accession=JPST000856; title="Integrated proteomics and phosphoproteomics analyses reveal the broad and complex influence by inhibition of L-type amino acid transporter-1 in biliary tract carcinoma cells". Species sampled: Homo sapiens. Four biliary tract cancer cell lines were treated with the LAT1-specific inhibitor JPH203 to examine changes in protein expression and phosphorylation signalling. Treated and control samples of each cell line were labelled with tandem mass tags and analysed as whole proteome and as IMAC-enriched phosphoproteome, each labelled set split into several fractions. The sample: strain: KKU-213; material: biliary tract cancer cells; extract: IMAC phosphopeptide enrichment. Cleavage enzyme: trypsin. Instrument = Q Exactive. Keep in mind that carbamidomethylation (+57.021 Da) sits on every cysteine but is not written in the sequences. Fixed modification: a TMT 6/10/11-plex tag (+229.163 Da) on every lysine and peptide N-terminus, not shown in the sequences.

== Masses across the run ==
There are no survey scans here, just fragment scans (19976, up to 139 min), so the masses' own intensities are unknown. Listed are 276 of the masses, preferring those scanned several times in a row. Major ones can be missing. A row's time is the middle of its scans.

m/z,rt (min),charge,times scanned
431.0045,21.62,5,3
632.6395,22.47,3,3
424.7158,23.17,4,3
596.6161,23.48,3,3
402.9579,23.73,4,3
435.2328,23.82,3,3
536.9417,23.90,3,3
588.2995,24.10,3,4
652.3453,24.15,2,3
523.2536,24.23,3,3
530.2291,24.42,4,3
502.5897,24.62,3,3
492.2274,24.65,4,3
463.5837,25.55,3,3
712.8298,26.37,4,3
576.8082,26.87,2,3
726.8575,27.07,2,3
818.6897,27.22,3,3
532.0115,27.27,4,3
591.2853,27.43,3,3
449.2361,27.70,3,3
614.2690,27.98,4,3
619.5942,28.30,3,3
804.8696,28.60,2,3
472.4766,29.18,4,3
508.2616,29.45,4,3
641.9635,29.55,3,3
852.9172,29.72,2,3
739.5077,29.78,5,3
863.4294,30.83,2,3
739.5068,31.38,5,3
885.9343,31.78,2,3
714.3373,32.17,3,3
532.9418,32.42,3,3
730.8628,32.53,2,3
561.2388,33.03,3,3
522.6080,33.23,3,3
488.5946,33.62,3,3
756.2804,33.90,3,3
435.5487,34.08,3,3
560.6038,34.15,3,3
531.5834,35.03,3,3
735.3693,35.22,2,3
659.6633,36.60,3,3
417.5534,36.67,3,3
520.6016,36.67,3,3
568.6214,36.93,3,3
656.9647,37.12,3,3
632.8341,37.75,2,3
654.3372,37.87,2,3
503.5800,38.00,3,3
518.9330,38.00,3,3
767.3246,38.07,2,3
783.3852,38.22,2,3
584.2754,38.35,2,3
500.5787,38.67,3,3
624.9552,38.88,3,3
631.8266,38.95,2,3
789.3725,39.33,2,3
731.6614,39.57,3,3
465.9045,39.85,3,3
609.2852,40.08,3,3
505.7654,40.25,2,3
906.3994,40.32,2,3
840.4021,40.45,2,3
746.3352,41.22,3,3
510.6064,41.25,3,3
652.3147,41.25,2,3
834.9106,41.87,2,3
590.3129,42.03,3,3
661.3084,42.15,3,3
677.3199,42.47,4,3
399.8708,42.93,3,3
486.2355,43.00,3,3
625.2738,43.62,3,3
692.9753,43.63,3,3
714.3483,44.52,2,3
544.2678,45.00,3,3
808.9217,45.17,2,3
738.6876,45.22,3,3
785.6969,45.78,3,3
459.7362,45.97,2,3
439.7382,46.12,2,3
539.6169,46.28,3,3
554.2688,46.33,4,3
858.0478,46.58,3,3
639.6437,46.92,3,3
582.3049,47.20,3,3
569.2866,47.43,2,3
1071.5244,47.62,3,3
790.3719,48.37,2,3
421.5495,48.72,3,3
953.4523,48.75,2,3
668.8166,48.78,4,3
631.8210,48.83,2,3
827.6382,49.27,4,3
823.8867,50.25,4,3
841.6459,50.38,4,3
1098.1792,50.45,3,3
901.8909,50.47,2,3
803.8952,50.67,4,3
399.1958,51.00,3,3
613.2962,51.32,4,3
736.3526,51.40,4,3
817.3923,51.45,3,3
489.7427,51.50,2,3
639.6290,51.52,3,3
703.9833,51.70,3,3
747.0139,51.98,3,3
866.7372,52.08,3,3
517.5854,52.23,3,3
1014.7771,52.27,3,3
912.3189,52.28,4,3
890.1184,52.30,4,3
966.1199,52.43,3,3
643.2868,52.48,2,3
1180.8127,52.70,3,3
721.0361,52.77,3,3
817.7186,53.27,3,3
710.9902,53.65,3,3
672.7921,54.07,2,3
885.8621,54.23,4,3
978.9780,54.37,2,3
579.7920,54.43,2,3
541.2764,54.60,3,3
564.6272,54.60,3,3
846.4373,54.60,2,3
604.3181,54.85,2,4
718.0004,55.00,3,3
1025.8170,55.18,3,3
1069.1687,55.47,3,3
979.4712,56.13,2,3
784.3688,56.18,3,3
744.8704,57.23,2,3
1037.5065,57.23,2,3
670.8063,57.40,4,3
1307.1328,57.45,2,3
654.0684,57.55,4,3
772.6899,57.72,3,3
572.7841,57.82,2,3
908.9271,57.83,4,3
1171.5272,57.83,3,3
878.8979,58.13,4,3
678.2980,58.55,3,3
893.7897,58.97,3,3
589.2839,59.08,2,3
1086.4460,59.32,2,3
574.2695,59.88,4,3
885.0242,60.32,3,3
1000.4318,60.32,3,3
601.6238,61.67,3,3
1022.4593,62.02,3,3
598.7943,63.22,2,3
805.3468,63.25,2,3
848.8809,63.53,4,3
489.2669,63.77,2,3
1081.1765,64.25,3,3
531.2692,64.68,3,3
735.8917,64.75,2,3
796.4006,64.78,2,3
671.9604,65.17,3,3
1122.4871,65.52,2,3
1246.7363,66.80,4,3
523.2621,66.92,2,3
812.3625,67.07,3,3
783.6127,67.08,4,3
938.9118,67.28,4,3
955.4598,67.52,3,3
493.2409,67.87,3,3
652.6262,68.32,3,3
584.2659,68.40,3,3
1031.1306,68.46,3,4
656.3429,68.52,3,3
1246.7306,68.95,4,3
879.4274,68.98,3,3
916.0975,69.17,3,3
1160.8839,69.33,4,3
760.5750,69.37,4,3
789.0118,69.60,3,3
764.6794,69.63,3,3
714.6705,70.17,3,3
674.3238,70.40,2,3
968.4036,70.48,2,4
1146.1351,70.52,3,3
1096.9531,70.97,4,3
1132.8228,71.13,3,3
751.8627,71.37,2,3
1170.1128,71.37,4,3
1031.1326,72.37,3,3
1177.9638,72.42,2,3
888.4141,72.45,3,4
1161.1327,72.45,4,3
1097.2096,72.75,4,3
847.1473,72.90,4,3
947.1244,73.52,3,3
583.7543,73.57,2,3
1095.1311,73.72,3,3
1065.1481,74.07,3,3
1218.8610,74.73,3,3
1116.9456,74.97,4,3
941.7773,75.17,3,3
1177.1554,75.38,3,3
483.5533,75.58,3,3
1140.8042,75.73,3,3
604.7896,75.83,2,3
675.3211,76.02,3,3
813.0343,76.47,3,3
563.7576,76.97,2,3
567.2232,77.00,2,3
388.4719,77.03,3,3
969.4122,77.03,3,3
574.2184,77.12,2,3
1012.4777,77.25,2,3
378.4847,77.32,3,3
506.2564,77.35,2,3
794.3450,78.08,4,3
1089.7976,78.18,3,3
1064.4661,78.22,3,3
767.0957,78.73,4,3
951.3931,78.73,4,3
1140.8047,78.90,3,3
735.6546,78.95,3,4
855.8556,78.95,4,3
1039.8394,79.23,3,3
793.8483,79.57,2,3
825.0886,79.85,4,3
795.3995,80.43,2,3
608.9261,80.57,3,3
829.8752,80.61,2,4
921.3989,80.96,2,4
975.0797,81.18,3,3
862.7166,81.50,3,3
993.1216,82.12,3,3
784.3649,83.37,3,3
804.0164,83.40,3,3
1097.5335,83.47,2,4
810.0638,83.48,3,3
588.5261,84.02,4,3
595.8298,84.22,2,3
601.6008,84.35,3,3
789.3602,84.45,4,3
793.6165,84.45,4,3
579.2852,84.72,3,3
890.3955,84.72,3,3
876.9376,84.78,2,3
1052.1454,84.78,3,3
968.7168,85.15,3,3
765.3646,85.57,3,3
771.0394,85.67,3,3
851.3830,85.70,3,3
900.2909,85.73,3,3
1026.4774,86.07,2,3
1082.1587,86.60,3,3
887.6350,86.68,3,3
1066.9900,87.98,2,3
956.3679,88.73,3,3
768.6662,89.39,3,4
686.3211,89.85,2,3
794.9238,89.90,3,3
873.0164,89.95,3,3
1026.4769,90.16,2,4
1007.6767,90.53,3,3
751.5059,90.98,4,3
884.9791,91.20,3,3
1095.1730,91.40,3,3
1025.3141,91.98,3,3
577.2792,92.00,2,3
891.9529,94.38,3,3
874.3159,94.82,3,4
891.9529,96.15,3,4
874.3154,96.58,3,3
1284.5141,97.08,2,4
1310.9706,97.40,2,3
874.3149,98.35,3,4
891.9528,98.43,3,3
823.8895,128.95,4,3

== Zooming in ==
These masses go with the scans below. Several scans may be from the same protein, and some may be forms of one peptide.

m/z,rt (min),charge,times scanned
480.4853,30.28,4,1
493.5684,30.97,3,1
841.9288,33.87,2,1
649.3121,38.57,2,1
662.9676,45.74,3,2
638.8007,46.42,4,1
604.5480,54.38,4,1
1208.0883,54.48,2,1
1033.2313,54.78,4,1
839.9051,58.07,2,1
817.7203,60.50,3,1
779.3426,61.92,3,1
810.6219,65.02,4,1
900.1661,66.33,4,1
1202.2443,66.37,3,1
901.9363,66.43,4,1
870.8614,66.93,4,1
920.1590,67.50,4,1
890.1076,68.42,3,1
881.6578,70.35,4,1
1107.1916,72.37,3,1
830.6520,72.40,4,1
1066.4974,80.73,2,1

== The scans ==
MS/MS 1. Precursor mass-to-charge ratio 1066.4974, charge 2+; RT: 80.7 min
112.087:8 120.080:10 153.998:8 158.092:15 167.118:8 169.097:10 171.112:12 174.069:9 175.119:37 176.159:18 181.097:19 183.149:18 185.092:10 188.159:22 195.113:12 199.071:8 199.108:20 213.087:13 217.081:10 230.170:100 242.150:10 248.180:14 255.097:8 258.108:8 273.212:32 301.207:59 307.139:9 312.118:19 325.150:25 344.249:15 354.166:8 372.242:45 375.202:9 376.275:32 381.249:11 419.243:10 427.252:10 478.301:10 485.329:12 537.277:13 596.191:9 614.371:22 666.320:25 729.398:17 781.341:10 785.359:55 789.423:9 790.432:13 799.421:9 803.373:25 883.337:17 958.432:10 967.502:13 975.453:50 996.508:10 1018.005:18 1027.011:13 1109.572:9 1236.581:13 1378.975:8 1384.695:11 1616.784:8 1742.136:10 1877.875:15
Ion assignments: 230.170 is whole tag, 301.207 is b1+, 372.242 is b2+, 175.119 is y1+, 273.212 is a1+, 614.371 is b4+, 729.398 is b5+, 344.249 is a2+, 158.092 is y1-NH3+, 1236.581 is y11+, 485.329 is b3+, 419.243 is y3+, 789.423 is y6+, 112.087 is immonium R-NH3
Proposed sequence: AALEDS[Phospho]SGSSELQEIMR
Certainty: very likely, 95%
Protein: Epidermal growth factor receptor kinase substrate 8 (EPS8, Q12929)

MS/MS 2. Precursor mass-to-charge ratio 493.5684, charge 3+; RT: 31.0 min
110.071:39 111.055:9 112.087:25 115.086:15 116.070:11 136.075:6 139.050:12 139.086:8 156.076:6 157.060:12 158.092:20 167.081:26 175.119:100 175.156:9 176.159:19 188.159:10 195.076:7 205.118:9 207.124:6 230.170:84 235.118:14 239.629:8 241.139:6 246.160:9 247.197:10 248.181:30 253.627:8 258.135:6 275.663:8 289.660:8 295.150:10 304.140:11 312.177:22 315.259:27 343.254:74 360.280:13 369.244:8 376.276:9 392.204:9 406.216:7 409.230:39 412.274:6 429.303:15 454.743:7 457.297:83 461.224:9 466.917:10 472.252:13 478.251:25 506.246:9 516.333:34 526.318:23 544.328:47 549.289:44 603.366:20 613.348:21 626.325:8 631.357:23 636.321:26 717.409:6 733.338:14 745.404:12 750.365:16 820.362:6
Ion assignments: 175.119 is y1+, 230.170 is whole tag, 457.297 is b2+, 343.254 is b1+, 544.328 is b3+, 549.289 is y5-H3PO4+, 110.071 is immonium H, 409.230 is y3+, 516.333 is a3+, 315.259 is a1+, 636.321 is y6-H3PO4+, 112.087 is immonium R-NH3, 478.251 is y4-H3PO4+, 526.318 is b3-H2O+, 631.357 is b4+, 312.177 is y2+, 613.348 is b4-H2O+, 603.366 is a4+, 158.092 is y1-NH3+, 750.365 is y7-H3PO4+, 429.303 is a2+, 235.118 is PH internal, 745.404 is b5+, 295.150 is y2-NH3+, 392.204 is y3-NH3+, 205.118 is y3++, 239.629 is y4-H3PO4++, 717.409 is a5+, 207.124 is PH-CO internal
Proposed sequence: LNSSNSAS[Phospho]PHR
Certainty: near certain, 99%
Protein: E3 SUMO-protein ligase RanBP2 (RANBP2, P49792)

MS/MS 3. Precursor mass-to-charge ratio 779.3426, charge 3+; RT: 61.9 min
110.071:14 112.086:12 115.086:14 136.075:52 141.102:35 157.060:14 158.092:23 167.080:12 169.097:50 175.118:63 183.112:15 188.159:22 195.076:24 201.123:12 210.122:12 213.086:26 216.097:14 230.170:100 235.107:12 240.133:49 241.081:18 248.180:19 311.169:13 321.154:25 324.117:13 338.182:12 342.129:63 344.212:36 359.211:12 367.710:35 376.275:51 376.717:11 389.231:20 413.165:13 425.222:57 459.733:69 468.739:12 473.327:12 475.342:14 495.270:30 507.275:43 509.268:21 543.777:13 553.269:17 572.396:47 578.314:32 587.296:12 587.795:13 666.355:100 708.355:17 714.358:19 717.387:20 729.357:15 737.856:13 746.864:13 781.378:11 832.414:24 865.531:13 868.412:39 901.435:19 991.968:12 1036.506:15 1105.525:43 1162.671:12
Ion assignments: 230.170 is whole tag, 666.355 is y5+, 459.733 is b6-H3PO4++, 175.118 is y1+, 425.222 is b5++, 136.075 is immonium Y, 507.275 is b2+, 868.412 is y7+, 344.212 is b1+, 367.710 is b4++, 578.314 is b3+, 321.154 is y2-NH3+, 832.414 is b5-NH3+, 158.092 is y1-NH3+, 509.268 is b7-H3PO4++, 717.387 is b4-NH3+, 553.269 is y4+, 183.112 is IS-H2O internal, 1036.506 is y9-H3PO4+, 216.097 is SQ internal, 235.107 is YA internal, 112.086 is immonium R-NH3, 201.123 is IS internal, 338.182 is y2+, 781.378 is y6+
Proposed sequence: NYARDS[Phospho]VSS[Phospho]VSDISQYR
Certainty: likely, 80%
Other candidates: NYARDS[Phospho]VS[Phospho]SVSDISQYR (long shot, 15%)
The site of the modification is ambiguous.
Protein: Epidermal growth factor receptor kinase substrate 8 (EPS8, Q12929)

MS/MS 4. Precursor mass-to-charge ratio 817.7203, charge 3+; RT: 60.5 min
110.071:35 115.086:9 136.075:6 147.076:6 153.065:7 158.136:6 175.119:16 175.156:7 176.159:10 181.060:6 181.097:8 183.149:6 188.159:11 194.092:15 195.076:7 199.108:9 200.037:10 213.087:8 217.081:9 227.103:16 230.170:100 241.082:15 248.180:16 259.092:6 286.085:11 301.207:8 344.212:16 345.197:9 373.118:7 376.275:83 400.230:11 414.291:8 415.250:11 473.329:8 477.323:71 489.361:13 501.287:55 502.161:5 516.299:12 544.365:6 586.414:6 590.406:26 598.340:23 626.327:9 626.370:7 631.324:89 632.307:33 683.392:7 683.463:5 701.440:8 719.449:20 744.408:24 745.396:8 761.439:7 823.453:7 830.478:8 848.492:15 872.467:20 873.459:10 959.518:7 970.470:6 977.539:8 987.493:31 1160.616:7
Ion assignments: 230.170 is whole tag, 631.324 is b4+, 376.275 is y1+, 477.323 is y2+, 590.406 is y3+, 744.408 is b5+, 719.449 is y4+, 872.467 is b6+, 344.212 is b1+, 848.492 is y5+, 516.299 is b3+, 415.250 is b2+, 977.539 is y6+, 830.478 is y5-H2O+, 701.440 is y4-H2O+, 959.518 is y6-H2O+
Proposed sequence: NATDLQNS[Phospho]SM[Oxidation]SEEELTK
Certainty: toss-up, 40%
Other candidates: NATDLQNSS[Phospho]M[Oxidation]SEEELTK (long shot, 30%); NATDLQNSSM[Oxidation]S[Phospho]EEELTK (long shot, 25%)
The site of the modification is ambiguous.
Protein: Peroxisomal biogenesis factor 19 (PEX19, P40855)

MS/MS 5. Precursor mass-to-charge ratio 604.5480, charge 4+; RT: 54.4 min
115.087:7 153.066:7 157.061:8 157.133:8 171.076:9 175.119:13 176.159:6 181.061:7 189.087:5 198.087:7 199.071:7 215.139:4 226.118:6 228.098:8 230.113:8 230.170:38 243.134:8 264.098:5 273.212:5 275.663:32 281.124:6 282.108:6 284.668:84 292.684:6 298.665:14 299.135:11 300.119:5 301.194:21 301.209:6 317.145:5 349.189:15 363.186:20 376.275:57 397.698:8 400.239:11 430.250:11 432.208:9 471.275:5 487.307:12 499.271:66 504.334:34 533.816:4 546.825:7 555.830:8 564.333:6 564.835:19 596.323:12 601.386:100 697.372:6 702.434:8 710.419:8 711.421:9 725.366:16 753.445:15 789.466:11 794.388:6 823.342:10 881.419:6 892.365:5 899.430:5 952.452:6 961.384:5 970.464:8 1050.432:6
Ion assignments: 601.386 is y3+, 499.271 is b3-H3PO4+, 376.275 is y1+, 230.170 is whole tag, 504.334 is y2+, 301.194 is y3++, 725.366 is b5-H3PO4+, 596.323 is b4-H3PO4+, 487.307 is y2-NH3+, 430.250 is b2+, 299.135 is STQ-H2O internal, 789.466 is y5+, 823.342 is b5+, 171.076 is ST-H2O internal, 230.113 is TQ internal, 970.464 is b8-H3PO4+, 243.134 is IE internal, 702.434 is y4+, 292.684 is y3-NH3++, 301.209 is b1+, 226.118 is PQ internal, 1050.432 is b8-H2O+, 892.365 is b6-H2O+, 273.212 is a1+, 189.087 is ST internal, 899.430 is b7-H3PO4+, 317.145 is STQ internal, 215.139 is IE-CO internal
Proposed sequence: AES[Phospho]PESSAIESTQSTPQK
Certainty: near certain, 99%
Protein: Sister chromatid cohesion protein PDS5 homolog B (PDS5B, Q9NTI5)

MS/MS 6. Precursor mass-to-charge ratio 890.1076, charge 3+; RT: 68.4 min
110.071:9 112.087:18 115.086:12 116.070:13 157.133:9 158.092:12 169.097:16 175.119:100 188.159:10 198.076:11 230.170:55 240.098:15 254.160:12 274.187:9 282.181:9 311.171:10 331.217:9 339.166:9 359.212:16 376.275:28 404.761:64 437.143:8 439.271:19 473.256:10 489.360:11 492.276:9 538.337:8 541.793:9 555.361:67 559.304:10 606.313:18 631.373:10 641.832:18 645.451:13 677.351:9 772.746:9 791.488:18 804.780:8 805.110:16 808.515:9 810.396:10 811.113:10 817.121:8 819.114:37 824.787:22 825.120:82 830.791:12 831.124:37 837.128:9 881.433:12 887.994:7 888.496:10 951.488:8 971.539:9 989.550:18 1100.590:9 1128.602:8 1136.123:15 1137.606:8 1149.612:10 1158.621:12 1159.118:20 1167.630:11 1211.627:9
Ion assignments: 175.119 is y1+, 555.361 is y5+, 404.761 is y7++, 230.170 is whole tag, 439.271 is y8-H3PO4++, 606.313 is b9-H3PO4++, 641.832 is b10-H3PO4++, 112.087 is immonium R-NH3, 791.488 is y7-NH3+, 359.212 is b1+, 158.092 is y1-NH3+, 473.256 is b2+, 631.373 is y12-H3PO4++, 888.496 is y17-H3PO4++ iso1, 808.515 is y7+, 274.187 is y2+, 1211.627 is b9-H3PO4+, 677.351 is b11-H3PO4++, 282.181 is PAL internal, 541.793 is b8-H3PO4++, 331.217 is a1+, 538.337 is y5-NH3+, 887.994 is y17-H3PO4++
Proposed sequence: ENS[Phospho]REALAEAALES[Phospho]PRPALVR
Certainty: near certain, 99%
Protein: Na(+)/H(+) exchange regulatory cofactor NHE-RF1 (NHERF1, O14745)

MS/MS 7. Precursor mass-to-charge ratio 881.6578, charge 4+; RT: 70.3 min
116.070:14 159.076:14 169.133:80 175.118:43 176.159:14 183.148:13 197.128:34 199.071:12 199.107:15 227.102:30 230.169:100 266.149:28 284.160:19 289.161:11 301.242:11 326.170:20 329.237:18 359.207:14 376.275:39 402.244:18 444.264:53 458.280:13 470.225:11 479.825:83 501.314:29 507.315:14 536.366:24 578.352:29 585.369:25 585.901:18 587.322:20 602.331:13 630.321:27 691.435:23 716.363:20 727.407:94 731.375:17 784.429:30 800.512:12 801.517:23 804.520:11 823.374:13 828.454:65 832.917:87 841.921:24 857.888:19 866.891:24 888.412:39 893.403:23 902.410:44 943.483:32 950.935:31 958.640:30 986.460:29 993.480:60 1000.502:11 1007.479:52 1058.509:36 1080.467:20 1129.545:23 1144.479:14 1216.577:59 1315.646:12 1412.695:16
Ion assignments: 230.169 is whole tag, 727.407 is y6+, 828.454 is y7+, 1216.577 is y11+, 444.264 is b2+, 1007.479 is b18-H3PO4++, 902.410 is b16-H3PO4++, 175.118 is y1+, 1058.509 is y9+, 943.483 is y8+, 950.935 is b17-H3PO4++, 501.314 is y4+, 986.460 is b8-H3PO4+, 266.149 is PVS-H2O internal, 866.891 is b15-H3PO4++, 1129.545 is y10+, 326.170 is PEV internal, 284.160 is PVS internal, 402.244 is y3+, 329.237 is b1+, 731.375 is b5+, 1412.695 is y13+, 823.374 is b14-H3PO4++, 1315.646 is y12+, 470.225 is PVSAD internal, 289.161 is y2+, 301.242 is a1+
Proposed sequence: VDGETAS[Phospho]DSESRAESAPLPVSADDTPEVLNR
Certainty: toss-up, 50%
Other candidates: VDGETASDS[Phospho]ESRAESAPLPVSADDTPEVLNR (long shot, 15%); VDGET[Phospho]ASDSESRAESAPLPVSADDTPEVLNR (long shot, 10%); VDGETASDSES[Phospho]RAESAPLPVSADDTPEVLNR (long shot, 10%)
The site of the modification is ambiguous.
Protein: Phosphatidate cytidylyltransferase 2 (CDS2, O95674)

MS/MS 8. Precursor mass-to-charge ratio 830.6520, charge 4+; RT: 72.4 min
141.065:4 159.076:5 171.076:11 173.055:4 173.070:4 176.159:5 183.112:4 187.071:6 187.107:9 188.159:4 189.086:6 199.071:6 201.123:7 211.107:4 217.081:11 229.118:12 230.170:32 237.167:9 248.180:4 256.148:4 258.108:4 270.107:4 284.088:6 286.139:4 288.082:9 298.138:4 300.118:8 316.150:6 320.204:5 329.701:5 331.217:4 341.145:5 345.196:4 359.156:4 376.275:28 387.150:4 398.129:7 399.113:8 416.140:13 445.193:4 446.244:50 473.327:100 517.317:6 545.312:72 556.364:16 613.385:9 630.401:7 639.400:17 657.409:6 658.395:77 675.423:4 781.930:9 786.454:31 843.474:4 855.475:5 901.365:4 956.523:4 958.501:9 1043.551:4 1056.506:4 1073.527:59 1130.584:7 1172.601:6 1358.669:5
Ion assignments: 473.327 is y2+, 658.395 is b4+, 545.312 is b3+, 1073.527 is b8+, 446.244 is b2+, 230.170 is whole tag, 786.454 is b5+, 376.275 is y1+, 556.364 is y3-H3PO4+, 416.140 is QGDD internal, 229.118 is EV internal, 171.076 is TS-H2O internal, 217.081 is SE internal, 958.501 is b7+, 288.082 is GDD internal, 237.167 is y2++, 187.107 is VS internal, 201.123 is EV-CO internal, 630.401 is a4+, 1172.601 is b9+, 657.409 is y4-H3PO4+, 517.317 is a3+, 187.071 is AD internal, 316.150 is SEV internal, 199.071 is SE-H2O internal, 189.086 is TS internal, 159.076 is AD-CO internal, 1358.669 is b11+, 298.138 is SEV-H2O internal, 286.139 is DVA internal, 258.108 is ADA internal, 387.150 is GDDV internal, 211.107 is EV-H2O internal, 173.055 is GD internal, 331.217 is b1+, 1056.506 is b8-NH3+, 359.156 is ADAT internal, 843.474 is b6+, 445.193 is SEVE internal
Proposed sequence: TDVIQGDDVADATSEVEVSSTSETT[Phospho]PK
Certainty: likely, 80%
Other candidates: none of these (long shot, 20%)
Protein: E3 SUMO-protein ligase RanBP2 (RANBP2, P49792), if the peptide is right

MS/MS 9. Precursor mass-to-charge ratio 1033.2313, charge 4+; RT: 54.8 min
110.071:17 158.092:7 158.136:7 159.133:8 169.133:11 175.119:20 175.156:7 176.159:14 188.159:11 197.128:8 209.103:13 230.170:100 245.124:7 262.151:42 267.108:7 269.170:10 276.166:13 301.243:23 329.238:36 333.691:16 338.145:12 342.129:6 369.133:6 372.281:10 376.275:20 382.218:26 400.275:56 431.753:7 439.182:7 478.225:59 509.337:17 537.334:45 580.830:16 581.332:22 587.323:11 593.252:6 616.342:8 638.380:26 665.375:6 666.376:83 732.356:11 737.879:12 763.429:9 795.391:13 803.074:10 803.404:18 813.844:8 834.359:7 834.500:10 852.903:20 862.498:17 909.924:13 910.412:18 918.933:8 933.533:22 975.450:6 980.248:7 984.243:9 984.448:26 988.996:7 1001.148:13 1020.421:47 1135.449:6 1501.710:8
Ion assignments: 230.170 is whole tag, 666.376 is b4+, 478.225 is y4+, 400.275 is b2+, 1020.421 is y10-H3PO4+, 537.334 is b3+, 262.151 is y2+, 329.238 is b1+, 382.218 is b5++, 638.380 is a4+, 301.243 is a1+, 933.533 is b7+, 175.119 is y1+, 110.071 is immonium H, 509.337 is a3+, 862.498 is b6+, 333.691 is b4++, 209.103 is AH internal, 338.145 is AHE internal, 169.133 is PV-CO internal, 834.500 is a6+, 372.281 is a2+, 269.170 is b3++, 763.429 is b5+, 197.128 is PV internal, 158.092 is y1-NH3+, 245.124 is y2-NH3+, 267.108 is HE internal, 439.182 is PPED internal, 834.359 is y8-H3PO4+, 431.753 is b6++, 1135.449 is y11-H3PO4+, 342.129 is PED internal, 593.252 is y5+
Proposed sequence: VAHEPVAPPEDKES[Phospho]ESEAKVDGETAS[Phospho]DSESR
Certainty: long shot, 30%
Other candidates: VAHEPVAPPEDKESES[Phospho]EAKVDGETAS[Phospho]DSESR (long shot, 25%); VAHEPVAPPEDKES[Phospho]ESEAKVDGET[Phospho]ASDSESR (long shot, 15%); VAHEPVAPPEDKESES[Phospho]EAKVDGET[Phospho]ASDSESR (long shot, 15%)
The site of the modification is ambiguous.
Protein: Phosphatidate cytidylyltransferase 2 (CDS2, O95674)

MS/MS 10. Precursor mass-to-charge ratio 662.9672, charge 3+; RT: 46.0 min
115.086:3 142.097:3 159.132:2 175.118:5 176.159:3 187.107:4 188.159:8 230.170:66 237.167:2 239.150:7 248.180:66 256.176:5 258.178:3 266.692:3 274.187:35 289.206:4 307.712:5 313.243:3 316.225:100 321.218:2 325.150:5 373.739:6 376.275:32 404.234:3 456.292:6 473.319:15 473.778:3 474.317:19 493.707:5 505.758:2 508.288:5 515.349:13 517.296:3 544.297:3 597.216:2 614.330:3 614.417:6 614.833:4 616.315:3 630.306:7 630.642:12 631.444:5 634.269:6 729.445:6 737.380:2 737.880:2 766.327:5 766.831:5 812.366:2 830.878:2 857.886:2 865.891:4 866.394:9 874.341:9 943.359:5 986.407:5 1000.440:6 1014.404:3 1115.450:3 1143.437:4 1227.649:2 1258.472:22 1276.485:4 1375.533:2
Ion assignments: none
Proposed sequence: no peptide assigned

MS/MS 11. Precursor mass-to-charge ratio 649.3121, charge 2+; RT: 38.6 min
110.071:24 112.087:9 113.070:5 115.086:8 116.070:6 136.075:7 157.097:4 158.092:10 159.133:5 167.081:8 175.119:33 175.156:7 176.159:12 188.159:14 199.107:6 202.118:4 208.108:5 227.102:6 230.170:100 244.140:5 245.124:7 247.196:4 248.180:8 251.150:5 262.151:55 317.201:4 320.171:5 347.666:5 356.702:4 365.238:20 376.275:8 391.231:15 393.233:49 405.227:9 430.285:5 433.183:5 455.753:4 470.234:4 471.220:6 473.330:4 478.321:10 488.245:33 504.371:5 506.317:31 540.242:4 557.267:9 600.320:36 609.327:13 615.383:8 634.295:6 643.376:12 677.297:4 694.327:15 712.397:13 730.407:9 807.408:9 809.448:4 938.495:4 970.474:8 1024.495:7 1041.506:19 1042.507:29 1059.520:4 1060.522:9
Ion assignments: 230.170 is whole tag, 262.151 is y2+, 393.233 is b1+, 600.320 is prec-H3PO4++, 488.245 is y4+, 175.119 is y1+, 506.317 is b2+, 110.071 is immonium H, 365.238 is a1+, 694.327 is y6-H3PO4+, 712.397 is b4-H3PO4+, 643.376 is b3+, 478.321 is a2+, 158.092 is y1-NH3+, 112.087 is immonium R-NH3, 807.408 is y7-H3PO4+, 557.267 is y5-H3PO4+, 405.227 is b5-H3PO4++, 615.383 is a3+, 245.124 is y2-NH3+, 136.075 is immonium Y, 471.220 is y4-NH3+, 227.102 is PE internal, 199.107 is PE-CO internal, 251.150 is LH internal, 347.666 is y6-H3PO4++, 244.140 is y2-H2O+, 470.234 is y4-H2O+, 938.495 is b6-H3PO4+, 356.702 is b4-H3PO4++, 809.448 is b5-H3PO4+
Proposed sequence: YLHS[Phospho]PESR
Certainty: near certain, 99%
Protein: Histone acetyltransferase KAT6B (KAT6B, Q8WYB5)

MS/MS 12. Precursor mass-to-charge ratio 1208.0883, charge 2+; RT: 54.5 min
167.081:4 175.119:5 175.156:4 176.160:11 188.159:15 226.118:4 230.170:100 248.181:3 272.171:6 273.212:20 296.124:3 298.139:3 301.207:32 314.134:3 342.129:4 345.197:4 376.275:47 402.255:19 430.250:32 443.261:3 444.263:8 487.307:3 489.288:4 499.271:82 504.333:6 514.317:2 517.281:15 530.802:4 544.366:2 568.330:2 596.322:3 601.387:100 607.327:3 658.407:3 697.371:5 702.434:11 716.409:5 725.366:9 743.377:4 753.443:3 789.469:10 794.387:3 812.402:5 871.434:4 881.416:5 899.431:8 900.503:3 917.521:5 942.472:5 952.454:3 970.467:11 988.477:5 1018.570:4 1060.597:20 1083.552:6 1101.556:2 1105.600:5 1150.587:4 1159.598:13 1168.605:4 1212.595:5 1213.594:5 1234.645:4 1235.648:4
Same neutral mass as scan 5, at another charge and at about the same time. A modification may sit on another residue here, which would move the fragments between the two sites. Recurring here: that scan's b1+, b2+, y1+, y2+, y3+, y4+ and y5+.
Ion assignments: 230.170 is whole tag, 601.387 is y3+, 499.271 is b3-H2O+, 376.275 is y1+, 430.250 is b2+, 301.207 is b1+, 273.212 is a1+, 402.255 is a2+, 517.281 is b3+, 702.434 is y4+, 970.467 is b8-H3PO4+, 789.469 is y5+, 725.366 is b5-H2O+, 899.431 is b7-H3PO4+, 1083.552 is b9-H3PO4+, 504.333 is y2+, 917.521 is y6+, 1213.594 is b10-H3PO4+ iso1, 1212.595 is b10-H3PO4+, 1105.600 is y8+, 812.402 is b6-H3PO4+, 489.288 is a3+, 743.377 is b5+, 1235.648 is y9+ iso1, 1018.570 is y7+, 1234.645 is y9+, 226.118 is PQ internal, 296.124 is ESP-H2O internal, 596.322 is b4-H2O+, 487.307 is y2-NH3+, 314.134 is ESP internal, 900.503 is y6-NH3+
Proposed sequence: AESPES[Phospho]SAIESTQSTPQK
Certainty: toss-up, 60%
Other candidates: AESPESS[Phospho]AIESTQSTPQK (long shot, 30%)
The site of the modification is ambiguous.
Protein: Sister chromatid cohesion protein PDS5 homolog B (PDS5B, Q9NTI5)

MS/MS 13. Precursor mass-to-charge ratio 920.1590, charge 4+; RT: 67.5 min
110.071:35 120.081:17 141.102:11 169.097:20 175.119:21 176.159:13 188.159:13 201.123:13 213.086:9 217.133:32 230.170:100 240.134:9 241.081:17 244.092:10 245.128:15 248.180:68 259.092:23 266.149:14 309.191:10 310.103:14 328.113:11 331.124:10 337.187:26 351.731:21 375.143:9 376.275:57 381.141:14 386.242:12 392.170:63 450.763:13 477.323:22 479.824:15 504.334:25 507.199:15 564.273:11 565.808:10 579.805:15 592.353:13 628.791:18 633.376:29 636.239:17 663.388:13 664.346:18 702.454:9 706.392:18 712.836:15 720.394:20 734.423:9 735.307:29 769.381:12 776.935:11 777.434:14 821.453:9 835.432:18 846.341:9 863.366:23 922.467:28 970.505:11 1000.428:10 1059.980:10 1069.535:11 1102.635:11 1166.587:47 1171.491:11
Ion assignments: 230.170 is whole tag, 392.170 is y3+, 110.071 is immonium H, 735.307 is y6+, 863.366 is y7+, 175.119 is y1+, 351.731 is b2++, 628.791 is b6++, 636.239 is y5+, 507.199 is y4+, 712.836 is b8-H3PO4++, 579.805 is b6-H3PO4++, 450.763 is b4-H3PO4++, 386.242 is b3-H3PO4++, 769.381 is b9-H3PO4++, 564.273 is b5++, 1171.491 is y10+, 1000.428 is y8+, 331.124 is SQD internal, 846.341 is y7-NH3+, 375.143 is y3-NH3+, 702.454 is b2+
Proposed sequence: KDS[Phospho]EEEVS[Phospho]LLGSQDIEEGNHQVEDGCR
Certainty: near certain, 98%
Protein: V-type proton ATPase 116 kDa subunit a 2 (ATP6V0A2, Q9Y487)

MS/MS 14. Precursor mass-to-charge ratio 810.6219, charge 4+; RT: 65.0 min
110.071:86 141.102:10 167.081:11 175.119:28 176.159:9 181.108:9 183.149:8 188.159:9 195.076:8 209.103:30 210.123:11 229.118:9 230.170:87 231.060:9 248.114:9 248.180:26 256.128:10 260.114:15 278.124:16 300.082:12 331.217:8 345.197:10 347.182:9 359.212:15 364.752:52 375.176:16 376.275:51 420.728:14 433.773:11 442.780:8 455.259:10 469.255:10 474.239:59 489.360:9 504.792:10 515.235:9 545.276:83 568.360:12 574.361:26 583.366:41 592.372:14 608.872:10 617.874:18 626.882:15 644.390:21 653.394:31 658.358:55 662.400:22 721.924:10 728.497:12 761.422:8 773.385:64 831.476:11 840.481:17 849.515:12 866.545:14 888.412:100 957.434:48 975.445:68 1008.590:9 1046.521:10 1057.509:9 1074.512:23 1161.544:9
Ion assignments: 888.412 is b6+, 230.170 is whole tag, 110.071 is immonium H, 545.276 is b3+, 975.445 is b7+, 773.385 is b5+, 474.239 is b2+, 658.358 is b4+, 364.752 is y4++, 376.275 is y1+, 957.434 is b7-H2O+, 583.366 is y9-H3PO4++, 209.103 is HA internal, 1074.512 is b8+, 662.400 is y11-H3PO4++, 359.212 is b1+, 626.882 is y10-H3PO4++, 728.497 is y4+, 1046.521 is a8+, 256.128 is ASP internal, 229.118 is LD internal, 231.060 is DD internal, 1161.544 is b9+, 181.108 is HA-CO internal, 442.780 is y6-H3PO4++, 331.217 is a1+
Proposed sequence: EDALDDSVSSS[Phospho]S[Phospho]VHASPLASS[Phospho]PVRK
Certainty: long shot, 20%
Other candidates: EDALDDSVSS[Phospho]SS[Phospho]VHASPLASS[Phospho]PVRK (long shot, 15%); EDALDDSVSS[Phospho]S[Phospho]SVHASPLASS[Phospho]PVRK (long shot, 15%); EDALDDSVSSS[Phospho]S[Phospho]VHAS[Phospho]PLASSPVRK (long shot, 10%); none of these (toss-up, 40%)
The site of the modification is ambiguous.
Protein: E3 SUMO-protein ligase RanBP2 (RANBP2, P49792) (or a close relative), if the peptide is right

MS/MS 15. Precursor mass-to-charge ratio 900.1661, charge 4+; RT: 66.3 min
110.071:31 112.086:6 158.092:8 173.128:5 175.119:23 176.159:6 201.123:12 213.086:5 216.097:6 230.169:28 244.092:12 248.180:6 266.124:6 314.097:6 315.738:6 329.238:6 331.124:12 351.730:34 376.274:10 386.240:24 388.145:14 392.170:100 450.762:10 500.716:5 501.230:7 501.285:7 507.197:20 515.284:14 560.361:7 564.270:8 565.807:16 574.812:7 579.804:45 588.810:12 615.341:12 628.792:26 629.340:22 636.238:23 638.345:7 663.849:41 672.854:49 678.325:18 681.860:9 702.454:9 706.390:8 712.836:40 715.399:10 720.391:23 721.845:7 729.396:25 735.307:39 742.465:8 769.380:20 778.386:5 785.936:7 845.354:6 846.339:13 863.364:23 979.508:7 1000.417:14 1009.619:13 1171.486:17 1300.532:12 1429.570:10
Against scan 13, this peptide measures about 79.97 Da lighter. The peaks in common include that scan's y1+, y3+, y4+, y5+, y6+, y7+, y8+ and y10+.
Ion assignments: 392.170 is y3+, 672.854 is b8-H3PO4++, 579.804 is b6-H3PO4++, 712.836 is b8-H2O++, 735.307 is y6+, 351.730 is b2++, 110.071 is immonium H, 230.169 is whole tag, 628.792 is b6++, 729.396 is b9-H3PO4++, 386.240 is b3-H3PO4++, 863.364 is y7+, 636.238 is y5+, 175.119 is y1+, 629.340 is b7-H3PO4++, 507.197 is y4+, 769.380 is b9-H2O++, 678.325 is b7++, 1171.486 is y10+, 515.284 is b5-H3PO4++, 388.145 is GSQD internal, 1000.417 is y8+, 846.339 is y7-NH3+, 244.092 is QD internal, 1300.532 is y11+, 201.123 is SL internal, 331.124 is SQD internal, 1429.570 is y12+, 450.762 is b4-H3PO4++, 702.454 is b2+, 564.270 is b5++, 158.092 is y1-NH3+, 979.508 is b14-H3PO4++, 785.936 is b10-H3PO4++, 721.845 is b8++, 216.097 is SQ internal, 266.124 is HQ internal, 845.354 is y7-H2O+, 112.086 is immonium R-NH3, 173.128 is SL-CO internal, 500.716 is y8++, 778.386 is b9++
Proposed sequence: KDS[Phospho]EEEVSLLGSQDIEEGNHQVEDGCR
Certainty: near certain, 99%
Protein: V-type proton ATPase 116 kDa subunit a 2 (ATP6V0A2, Q9Y487)

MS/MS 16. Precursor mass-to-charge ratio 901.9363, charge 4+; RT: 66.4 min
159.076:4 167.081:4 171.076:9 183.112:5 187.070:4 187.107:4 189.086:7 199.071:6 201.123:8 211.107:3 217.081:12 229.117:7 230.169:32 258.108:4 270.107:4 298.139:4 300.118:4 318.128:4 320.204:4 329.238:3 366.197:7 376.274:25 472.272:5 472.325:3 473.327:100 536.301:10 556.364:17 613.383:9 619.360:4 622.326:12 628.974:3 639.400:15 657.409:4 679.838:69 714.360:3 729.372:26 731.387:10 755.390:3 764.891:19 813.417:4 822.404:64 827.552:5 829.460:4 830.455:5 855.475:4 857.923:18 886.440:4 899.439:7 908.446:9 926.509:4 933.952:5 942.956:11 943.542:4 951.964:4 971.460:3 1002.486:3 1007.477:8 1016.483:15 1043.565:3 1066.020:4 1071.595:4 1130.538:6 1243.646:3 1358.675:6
Ion assignments: 473.327 is y2+, 679.838 is b10++, 822.404 is b13++, 230.169 is whole tag, 729.372 is b11++, 376.274 is y1+, 764.891 is b12++, 857.923 is b14++, 556.364 is y3-H3PO4+, 1016.483 is b17++, 217.081 is TD internal, 622.326 is b9++, 942.956 is b16-H2O++, 731.387 is b4+, 536.301 is b7++, 171.076 is TS-H2O internal, 908.446 is b15++, 201.123 is EV-CO internal, 1007.477 is b17-H2O++, 366.197 is b4++, 899.439 is b15-H2O++, 229.117 is EV internal, 189.086 is TS internal, 199.071 is TD-H2O internal, 1130.538 is b19++, 1358.675 is b10+, 472.272 is b6++, 830.455 is b5+, 657.409 is y4-H3PO4+, 159.076 is AD-CO internal, 1071.595 is b7+, 187.107 is VS internal, 300.118 is TSE-H2O internal, 951.964 is b16++, 1066.020 is b18++, 187.070 is AD internal, 258.108 is ADA internal, 926.509 is b6-NH3+, 318.128 is TSE internal, 943.542 is b6+, 714.360 is b4-NH3+, 971.460 is y6+, 1243.646 is b9+, 211.107 is EV-H2O internal, 755.390 is y4+
Proposed sequence: ERTDVIQGDDVADATSEVEVSSTSETT[Phospho]PK
Certainty: very likely, 95%
Protein: E3 SUMO-protein ligase RanBP2 (RANBP2, P49792)

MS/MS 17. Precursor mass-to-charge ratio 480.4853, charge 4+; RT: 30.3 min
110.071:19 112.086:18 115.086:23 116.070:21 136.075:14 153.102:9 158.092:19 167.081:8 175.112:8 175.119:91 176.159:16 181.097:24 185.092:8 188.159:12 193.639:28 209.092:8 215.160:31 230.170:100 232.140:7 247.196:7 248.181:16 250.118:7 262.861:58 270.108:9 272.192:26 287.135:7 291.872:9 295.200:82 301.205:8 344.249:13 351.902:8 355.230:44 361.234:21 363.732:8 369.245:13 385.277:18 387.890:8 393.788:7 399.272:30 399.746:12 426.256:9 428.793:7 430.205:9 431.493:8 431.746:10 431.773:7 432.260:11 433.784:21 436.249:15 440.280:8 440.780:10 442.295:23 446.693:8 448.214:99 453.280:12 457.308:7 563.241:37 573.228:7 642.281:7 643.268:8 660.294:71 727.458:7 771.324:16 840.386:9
Ion assignments: 230.170 is whole tag, 448.214 is y4+, 175.119 is y1+, 660.294 is y6+, 563.241 is y5+, 399.272 is b3-NH3++, 193.639 is b1++, 272.192 is b3+++, 442.295 is b4-H3PO4++, 158.092 is y1-NH3+, 112.086 is immonium R-NH3, 270.108 is PDG internal, 430.205 is y4-H2O+, 840.386 is y8-H3PO4+, 643.268 is y6-NH3+, 440.280 is b2-NH3+, 457.308 is b2+, 642.281 is y6-H2O+, 287.135 is y2-NH3+
Proposed sequence: RAKS[Phospho]PT[Phospho]PDGSER
Certainty: near certain, 99%
Protein: YTH domain-containing protein 1 (YTHDC1, Q96MU7)

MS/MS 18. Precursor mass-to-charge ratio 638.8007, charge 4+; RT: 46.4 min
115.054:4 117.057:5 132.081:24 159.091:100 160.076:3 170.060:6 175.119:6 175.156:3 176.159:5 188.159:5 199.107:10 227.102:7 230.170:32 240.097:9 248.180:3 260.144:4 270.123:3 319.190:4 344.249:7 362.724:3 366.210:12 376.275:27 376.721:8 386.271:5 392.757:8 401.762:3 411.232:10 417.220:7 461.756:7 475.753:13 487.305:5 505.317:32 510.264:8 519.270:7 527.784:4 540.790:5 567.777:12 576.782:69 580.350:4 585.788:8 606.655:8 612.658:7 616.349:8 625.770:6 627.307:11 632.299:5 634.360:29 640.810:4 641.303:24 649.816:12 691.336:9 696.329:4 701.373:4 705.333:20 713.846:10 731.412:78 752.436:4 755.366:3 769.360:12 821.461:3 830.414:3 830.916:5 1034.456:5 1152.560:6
Ion assignments: 159.091 is immonium W, 731.412 is y4+, 576.782 is b9-H3PO4++, 505.317 is y2+, 230.170 is whole tag, 634.360 is y3+, 376.275 is y1+, 641.303 is b10-H3PO4++, 705.333 is b11-H3PO4++, 475.753 is b7-H3PO4++, 769.360 is b12-H3PO4++, 366.210 is y4++, 199.107 is PE-CO internal, 411.232 is b6-H3PO4++, 376.721 is b5++, 616.349 is y3-H2O+, 227.102 is PE internal, 519.270 is b8-H3PO4++, 625.770 is b9++, 1152.560 is b9-H3PO4+, 386.271 is b1+, 487.305 is y2-H2O+, 580.350 is b3+, 752.436 is b5+, 821.461 is b6-H3PO4+
Proposed sequence: RGHTAS[Phospho]ESDEQQWPEEK
Certainty: near certain, 98%
Protein: Sister chromatid cohesion protein PDS5 homolog B (PDS5B, Q9NTI5)

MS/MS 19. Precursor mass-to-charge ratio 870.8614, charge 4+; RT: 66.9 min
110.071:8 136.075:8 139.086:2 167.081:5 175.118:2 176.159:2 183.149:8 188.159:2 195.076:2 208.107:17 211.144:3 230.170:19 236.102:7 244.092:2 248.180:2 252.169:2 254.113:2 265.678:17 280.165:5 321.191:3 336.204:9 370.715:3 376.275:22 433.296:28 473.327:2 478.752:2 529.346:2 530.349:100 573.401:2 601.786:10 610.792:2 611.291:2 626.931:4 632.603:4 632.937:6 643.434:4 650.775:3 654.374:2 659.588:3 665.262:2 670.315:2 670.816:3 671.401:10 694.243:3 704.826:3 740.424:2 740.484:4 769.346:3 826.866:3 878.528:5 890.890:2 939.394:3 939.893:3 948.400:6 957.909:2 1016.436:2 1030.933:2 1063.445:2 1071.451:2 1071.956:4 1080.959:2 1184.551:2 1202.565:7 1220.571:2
Ion assignments: 530.349 is y3+, 433.296 is y2+, 376.275 is y1+, 230.170 is whole tag, 265.678 is y3++, 671.401 is b4+, 601.786 is b9-H3PO4++, 336.204 is b4++, 183.149 is PL-CO internal, 110.071 is immonium H, 136.075 is immonium Y, 1202.565 is b9-H3PO4+, 643.434 is y4+, 740.484 is y5+, 370.715 is b5-H3PO4++, 670.816 is b10-H3PO4++ iso1, 211.144 is PL internal, 650.775 is b9++, 478.752 is b7-H3PO4++, 670.315 is b10-H3PO4++, 740.424 is b5-H3PO4+, 654.374 is b4-NH3+, 244.092 is EN internal
Proposed sequence: GRLDS[Phospho]SEMDHS[Phospho]ENEDYTMSS[Phospho]PLPGK
Certainty: long shot, 25%
Other candidates: GRLDS[Phospho]SEMDHSENEDYTMS[Phospho]S[Phospho]PLPGK (long shot, 10%); GRLDS[Phospho]SEMDHSENEDYT[Phospho]MSS[Phospho]PLPGK (long shot, 10%); GRLDS[Phospho]SEMDHSENEDY[Phospho]TMSS[Phospho]PLPGK (long shot, 10%); none of these (toss-up, 45%)
The site of the modification is ambiguous.
Protein: Sister chromatid cohesion protein PDS5 homolog B (PDS5B, Q9NTI5), if the peptide is right

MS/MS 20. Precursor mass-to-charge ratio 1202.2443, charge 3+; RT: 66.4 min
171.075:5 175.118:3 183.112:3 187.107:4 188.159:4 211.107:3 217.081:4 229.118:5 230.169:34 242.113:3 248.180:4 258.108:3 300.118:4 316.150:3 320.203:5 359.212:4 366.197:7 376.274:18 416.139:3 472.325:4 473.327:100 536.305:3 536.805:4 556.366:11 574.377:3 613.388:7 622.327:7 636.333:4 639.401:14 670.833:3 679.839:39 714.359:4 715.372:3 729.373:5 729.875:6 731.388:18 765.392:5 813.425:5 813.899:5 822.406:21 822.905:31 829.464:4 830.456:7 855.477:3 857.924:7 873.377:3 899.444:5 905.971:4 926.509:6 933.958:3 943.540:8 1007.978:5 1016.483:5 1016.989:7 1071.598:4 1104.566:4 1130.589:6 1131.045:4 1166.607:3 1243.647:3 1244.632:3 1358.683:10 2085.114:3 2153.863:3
Ion assignments: 473.327 is y2+, 679.839 is b10++, 230.169 is whole tag, 822.905 is b13++ iso1, 822.406 is b13++, 376.274 is y1+, 731.388 is b4+, 556.366 is y3-H2O+, 1358.683 is b10+, 943.540 is b6+, 622.327 is b9++, 857.924 is b14++, 830.456 is b5+, 366.197 is b4++, 729.875 is b11++ iso1, 926.509 is b6-NH3+, 729.373 is b11++, 229.118 is EV internal, 813.899 is b13-NH3++, 813.425 is b5-NH3+, 899.444 is b15-H3PO4++, 187.107 is VS internal, 359.212 is b1+, 714.359 is b4-NH3+, 217.081 is TD internal, 1071.598 is b7+, 536.805 is b7++ iso1, 416.139 is QGDD internal, 1243.647 is b9+, 670.833 is b10-H2O++, 258.108 is ADA internal, 211.107 is EV-H2O internal, 536.305 is b7++, 1166.607 is y9+, 574.377 is y3+, 316.150 is TDV internal
Proposed sequence: ERTDVIQGDDVADAT[Phospho]SEVEVSSTSETTPK
Certainty: toss-up, 45%
Other candidates: ERTDVIQGDDVADATSEVEVSSTSETT[Phospho]PK (long shot, 20%); ERTDVIQGDDVADATSEVEVSSTS[Phospho]ETTPK (long shot, 5%); ERTDVIQGDDVADATSEVEVSS[Phospho]TSETTPK (long shot, 5%); none of these (long shot, 25%)
The site of the modification is ambiguous.
Protein: E3 SUMO-protein ligase RanBP2 (RANBP2, P49792), if the peptide is right

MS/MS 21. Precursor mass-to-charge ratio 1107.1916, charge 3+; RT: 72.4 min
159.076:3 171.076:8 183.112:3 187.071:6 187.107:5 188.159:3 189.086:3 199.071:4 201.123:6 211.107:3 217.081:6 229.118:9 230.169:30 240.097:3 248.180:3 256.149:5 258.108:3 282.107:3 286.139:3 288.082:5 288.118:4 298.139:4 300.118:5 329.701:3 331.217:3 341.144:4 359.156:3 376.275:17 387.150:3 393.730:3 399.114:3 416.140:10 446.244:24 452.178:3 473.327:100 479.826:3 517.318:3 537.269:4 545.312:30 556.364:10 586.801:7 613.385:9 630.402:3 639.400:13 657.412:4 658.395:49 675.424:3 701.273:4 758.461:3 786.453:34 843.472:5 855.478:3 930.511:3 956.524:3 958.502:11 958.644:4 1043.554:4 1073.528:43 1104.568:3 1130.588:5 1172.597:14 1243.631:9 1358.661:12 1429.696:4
Compared with scan 16, the neutral mass is about 285.16 Da lighter. Recurring here: that scan's y1+ and y2+. Moved by the same mass: scan 16's b9+ to 958.502 (b7+ here), b10+ to 1073.528 (b8+ here).
Ion assignments: 473.327 is y2+, 658.395 is b4+, 1073.528 is b8+, 786.453 is b5+, 545.312 is b3+, 230.169 is whole tag, 446.244 is b2+, 376.275 is y1+, 1172.597 is b9+, 1358.661 is b11+, 958.502 is b7+, 416.140 is QGDD internal, 556.364 is y3-H3PO4+, 1243.631 is b10+, 229.118 is EV internal, 171.076 is TS-H2O internal, 217.081 is SE internal, 187.071 is AD internal, 201.123 is EV-CO internal, 288.082 is GDD internal, 187.107 is VS internal, 843.472 is b6+, 1429.696 is b12+, 657.412 is y4-H3PO4+, 199.071 is SE-H2O internal, 288.118 is DAT internal, 387.150 is GDDV internal, 331.217 is b1+, 211.107 is EV-H2O internal, 517.318 is a3+, 393.730 is y5-H3PO4++, 159.076 is AD-CO internal, 630.402 is a4+, 758.461 is a5+, 286.139 is DVA internal, 189.086 is TS internal, 930.511 is a7+, 359.156 is ADAT internal, 258.108 is ADA internal
Proposed sequence: TDVIQGDDVADATSEVEVSSTSETT[Phospho]PK
Certainty: toss-up, 50%
Other candidates: TDVIQGDDVADATSEVEVSS[Phospho]TSETTPK (long shot, 10%); TDVIQGDDVADATSEVEVS[Phospho]STSETTPK (long shot, 10%); TDVIQGDDVADATSEVEVSSTS[Phospho]ETTPK (long shot, 10%); none of these (long shot, 20%)
The site of the modification is ambiguous.
Protein: E3 SUMO-protein ligase RanBP2 (RANBP2, P49792), if the peptide is right

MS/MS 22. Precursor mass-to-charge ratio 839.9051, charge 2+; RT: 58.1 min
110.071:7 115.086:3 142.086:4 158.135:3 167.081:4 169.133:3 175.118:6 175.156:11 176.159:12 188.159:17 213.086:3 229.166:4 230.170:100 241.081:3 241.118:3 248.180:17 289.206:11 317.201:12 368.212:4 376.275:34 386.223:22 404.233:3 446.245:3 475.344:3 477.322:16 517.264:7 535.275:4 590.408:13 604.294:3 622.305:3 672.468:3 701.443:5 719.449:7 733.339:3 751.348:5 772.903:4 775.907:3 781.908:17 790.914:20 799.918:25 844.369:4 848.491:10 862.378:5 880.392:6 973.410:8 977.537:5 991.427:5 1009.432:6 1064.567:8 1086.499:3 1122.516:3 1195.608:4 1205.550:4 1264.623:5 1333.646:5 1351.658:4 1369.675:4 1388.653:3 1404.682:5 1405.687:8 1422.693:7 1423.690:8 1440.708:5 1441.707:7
Ion assignments: 230.170 is whole tag, 376.275 is y1+, 386.223 is b2-H3PO4+, 790.914 is prec-H3PO4++, 477.322 is y2+, 590.408 is y3+, 317.201 is b1+, 289.206 is a1+, 848.491 is y5+, 1064.567 is y7+, 719.449 is y4+, 517.264 is b3-H3PO4+, 991.427 is b7-H3PO4+, 862.378 is b6-H3PO4+, 701.443 is y4-H2O+, 1264.623 is y9-H3PO4+, 977.537 is y6+, 1205.550 is b9-H3PO4+, 1195.608 is y8+, 604.294 is b4-H3PO4+, 733.339 is b5-H3PO4+
Proposed sequence: SS[Phospho]MSEEELTK
Certainty: likely, 70%
Other candidates: SSMS[Phospho]EEELTK (long shot, 30%)
The site of the modification is ambiguous.
Protein: Peroxisomal biogenesis factor 19 (PEX19, P40855)

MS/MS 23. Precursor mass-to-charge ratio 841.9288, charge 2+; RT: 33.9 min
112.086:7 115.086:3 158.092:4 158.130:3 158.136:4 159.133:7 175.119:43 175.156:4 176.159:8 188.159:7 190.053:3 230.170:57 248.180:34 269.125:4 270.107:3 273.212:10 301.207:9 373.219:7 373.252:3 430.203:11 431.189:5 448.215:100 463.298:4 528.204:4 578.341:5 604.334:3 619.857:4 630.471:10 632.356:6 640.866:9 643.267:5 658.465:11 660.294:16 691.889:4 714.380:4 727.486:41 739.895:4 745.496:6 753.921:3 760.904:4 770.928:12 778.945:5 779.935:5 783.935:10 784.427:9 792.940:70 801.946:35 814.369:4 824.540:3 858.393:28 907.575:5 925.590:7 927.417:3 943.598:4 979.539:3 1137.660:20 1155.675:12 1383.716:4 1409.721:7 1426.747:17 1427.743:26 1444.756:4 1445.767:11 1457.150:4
Relative to scan 17, this peptide measures about 236.07 Da lighter. Recurring here: scan 17's y1+, y4+ and y6+.
Ion assignments: 448.215 is y4+, 792.940 is prec-H3PO4++, 230.170 is whole tag, 175.119 is y1+, 727.486 is b3-H3PO4+, 858.393 is y8+, 1137.660 is b7-H3PO4+, 660.294 is y6+, 430.203 is y4-H2O+, 658.465 is b2+, 630.471 is a2+, 273.212 is a1+, 301.207 is b1+, 925.590 is b5-H3PO4+, 112.086 is immonium R-NH3, 431.189 is y4-NH3+, 643.267 is y6-NH3+, 158.092 is y1-NH3+, 463.298 is b5-H3PO4++, 927.417 is y9-H3PO4+, 270.107 is PDG internal, 824.540 is b4-H3PO4+
Proposed sequence: AKS[Phospho]PTPDGSER
Certainty: toss-up, 55%
Other candidates: AKSPT[Phospho]PDGSER (toss-up, 45%)
The site of the modification is ambiguous.
Protein: YTH domain-containing protein 1 (YTHDC1, Q96MU7)

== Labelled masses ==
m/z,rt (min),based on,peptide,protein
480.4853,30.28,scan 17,RAKS[Phospho]PT[Phospho]PDGSER,YTHDC1
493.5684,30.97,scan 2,LNSSNSAS[Phospho]PHR,RANBP2
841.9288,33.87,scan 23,AKS[Phospho]PTPDGSER (site uncertain),YTHDC1
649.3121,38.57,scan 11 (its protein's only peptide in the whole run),YLHS[Phospho]PESR,KAT6B (rests on one peptide)
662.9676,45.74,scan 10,no label,-
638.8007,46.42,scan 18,RGHTAS[Phospho]ESDEQQWPEEK,PDS5B
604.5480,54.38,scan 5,AES[Phospho]PESSAIESTQSTPQK,PDS5B
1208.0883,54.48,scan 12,AESPES[Phospho]SAIESTQSTPQK (site uncertain),PDS5B
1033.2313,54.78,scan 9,VAHEPVAPPEDKES[Phospho]ESEAKVDGETAS[Phospho]DSESR (site uncertain),CDS2
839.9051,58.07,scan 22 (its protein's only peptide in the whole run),SS[Phospho]MSEEELTK (site uncertain),PEX19 (rests on one peptide)
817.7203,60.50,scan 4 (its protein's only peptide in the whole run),NATDLQNS[Phospho]SM[Oxidation]SEEELTK (site uncertain),PEX19 (rests on one peptide)
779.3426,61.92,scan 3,NYARDS[Phospho]VSS[Phospho]VSDISQYR (site uncertain),EPS8
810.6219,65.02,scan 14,EDALDDSVSSS[Phospho]S[Phospho]VHASPLASS[Phospho]PVRK (only a guess),"RANBP2 (or a close relative), if the peptide is right"
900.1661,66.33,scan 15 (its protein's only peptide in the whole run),KDS[Phospho]EEEVSLLGSQDIEEGNHQVEDGCR,ATP6V0A2 (rests on one peptide)
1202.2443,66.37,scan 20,ERTDVIQGDDVADAT[Phospho]SEVEVSSTSETTPK (only a guess),"RANBP2, if the peptide is right"
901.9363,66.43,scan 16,ERTDVIQGDDVADATSEVEVSSTSETT[Phospho]PK,RANBP2
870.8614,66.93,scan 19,GRLDS[Phospho]SEMDHS[Phospho]ENEDYTMSS[Phospho]PLPGK (only a guess),"PDS5B, if the peptide is right"
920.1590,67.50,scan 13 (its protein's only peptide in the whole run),KDS[Phospho]EEEVS[Phospho]LLGSQDIEEGNHQVEDGCR,ATP6V0A2 (rests on one peptide)
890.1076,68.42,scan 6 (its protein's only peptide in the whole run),ENS[Phospho]REALAEAALES[Phospho]PRPALVR,NHERF1 (rests on one peptide)
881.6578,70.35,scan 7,VDGETAS[Phospho]DSESRAESAPLPVSADDTPEVLNR (site uncertain),CDS2
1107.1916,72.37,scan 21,TDVIQGDDVADATSEVEVSSTSETT[Phospho]PK (uncertain),"RANBP2, if the peptide is right"
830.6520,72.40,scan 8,TDVIQGDDVADATSEVEVSSTSETT[Phospho]PK (uncertain),"RANBP2, if the peptide is right"
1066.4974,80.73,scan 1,AALEDS[Phospho]SGSSELQEIMR,EPS8

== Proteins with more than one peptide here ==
- Scans 1 and 3: 2 peptides of Epidermal growth factor receptor kinase substrate 8 (EPS8, Q12929). These scans cover residues 50-66 and 782-798 of its 822 residues.
- Scans 2 and 16: 2 peptides of E3 SUMO-protein ligase RanBP2 (RANBP2, P49792). These scans cover residues 830-840 and 2478-2506 of its 3224 residues. Scans 8, 14, 20 and 21 may belong here too.
- Scans 4 and 22: 2 peptides of Peroxisomal biogenesis factor 19 (PEX19, P40855). These scans cover residues 139-155 of its 299 residues.
- Scans 5, 12 and 18: 2 peptides of Sister chromatid cohesion protein PDS5 homolog B (PDS5B, Q9NTI5). These scans cover residues 1252-1268 and 1356-1373 of its 1447 residues. Scan 19 may belong here too.
- Scans 7 and 9: 2 peptides of Phosphatidate cytidylyltransferase 2 (CDS2, O95674). These scans cover residues 8-57 of its 445 residues.
- Scans 17 and 23: 2 peptides of YTH domain-containing protein 1 (YTHDC1, Q96MU7). These scans cover residues 143-154 of its 727 residues.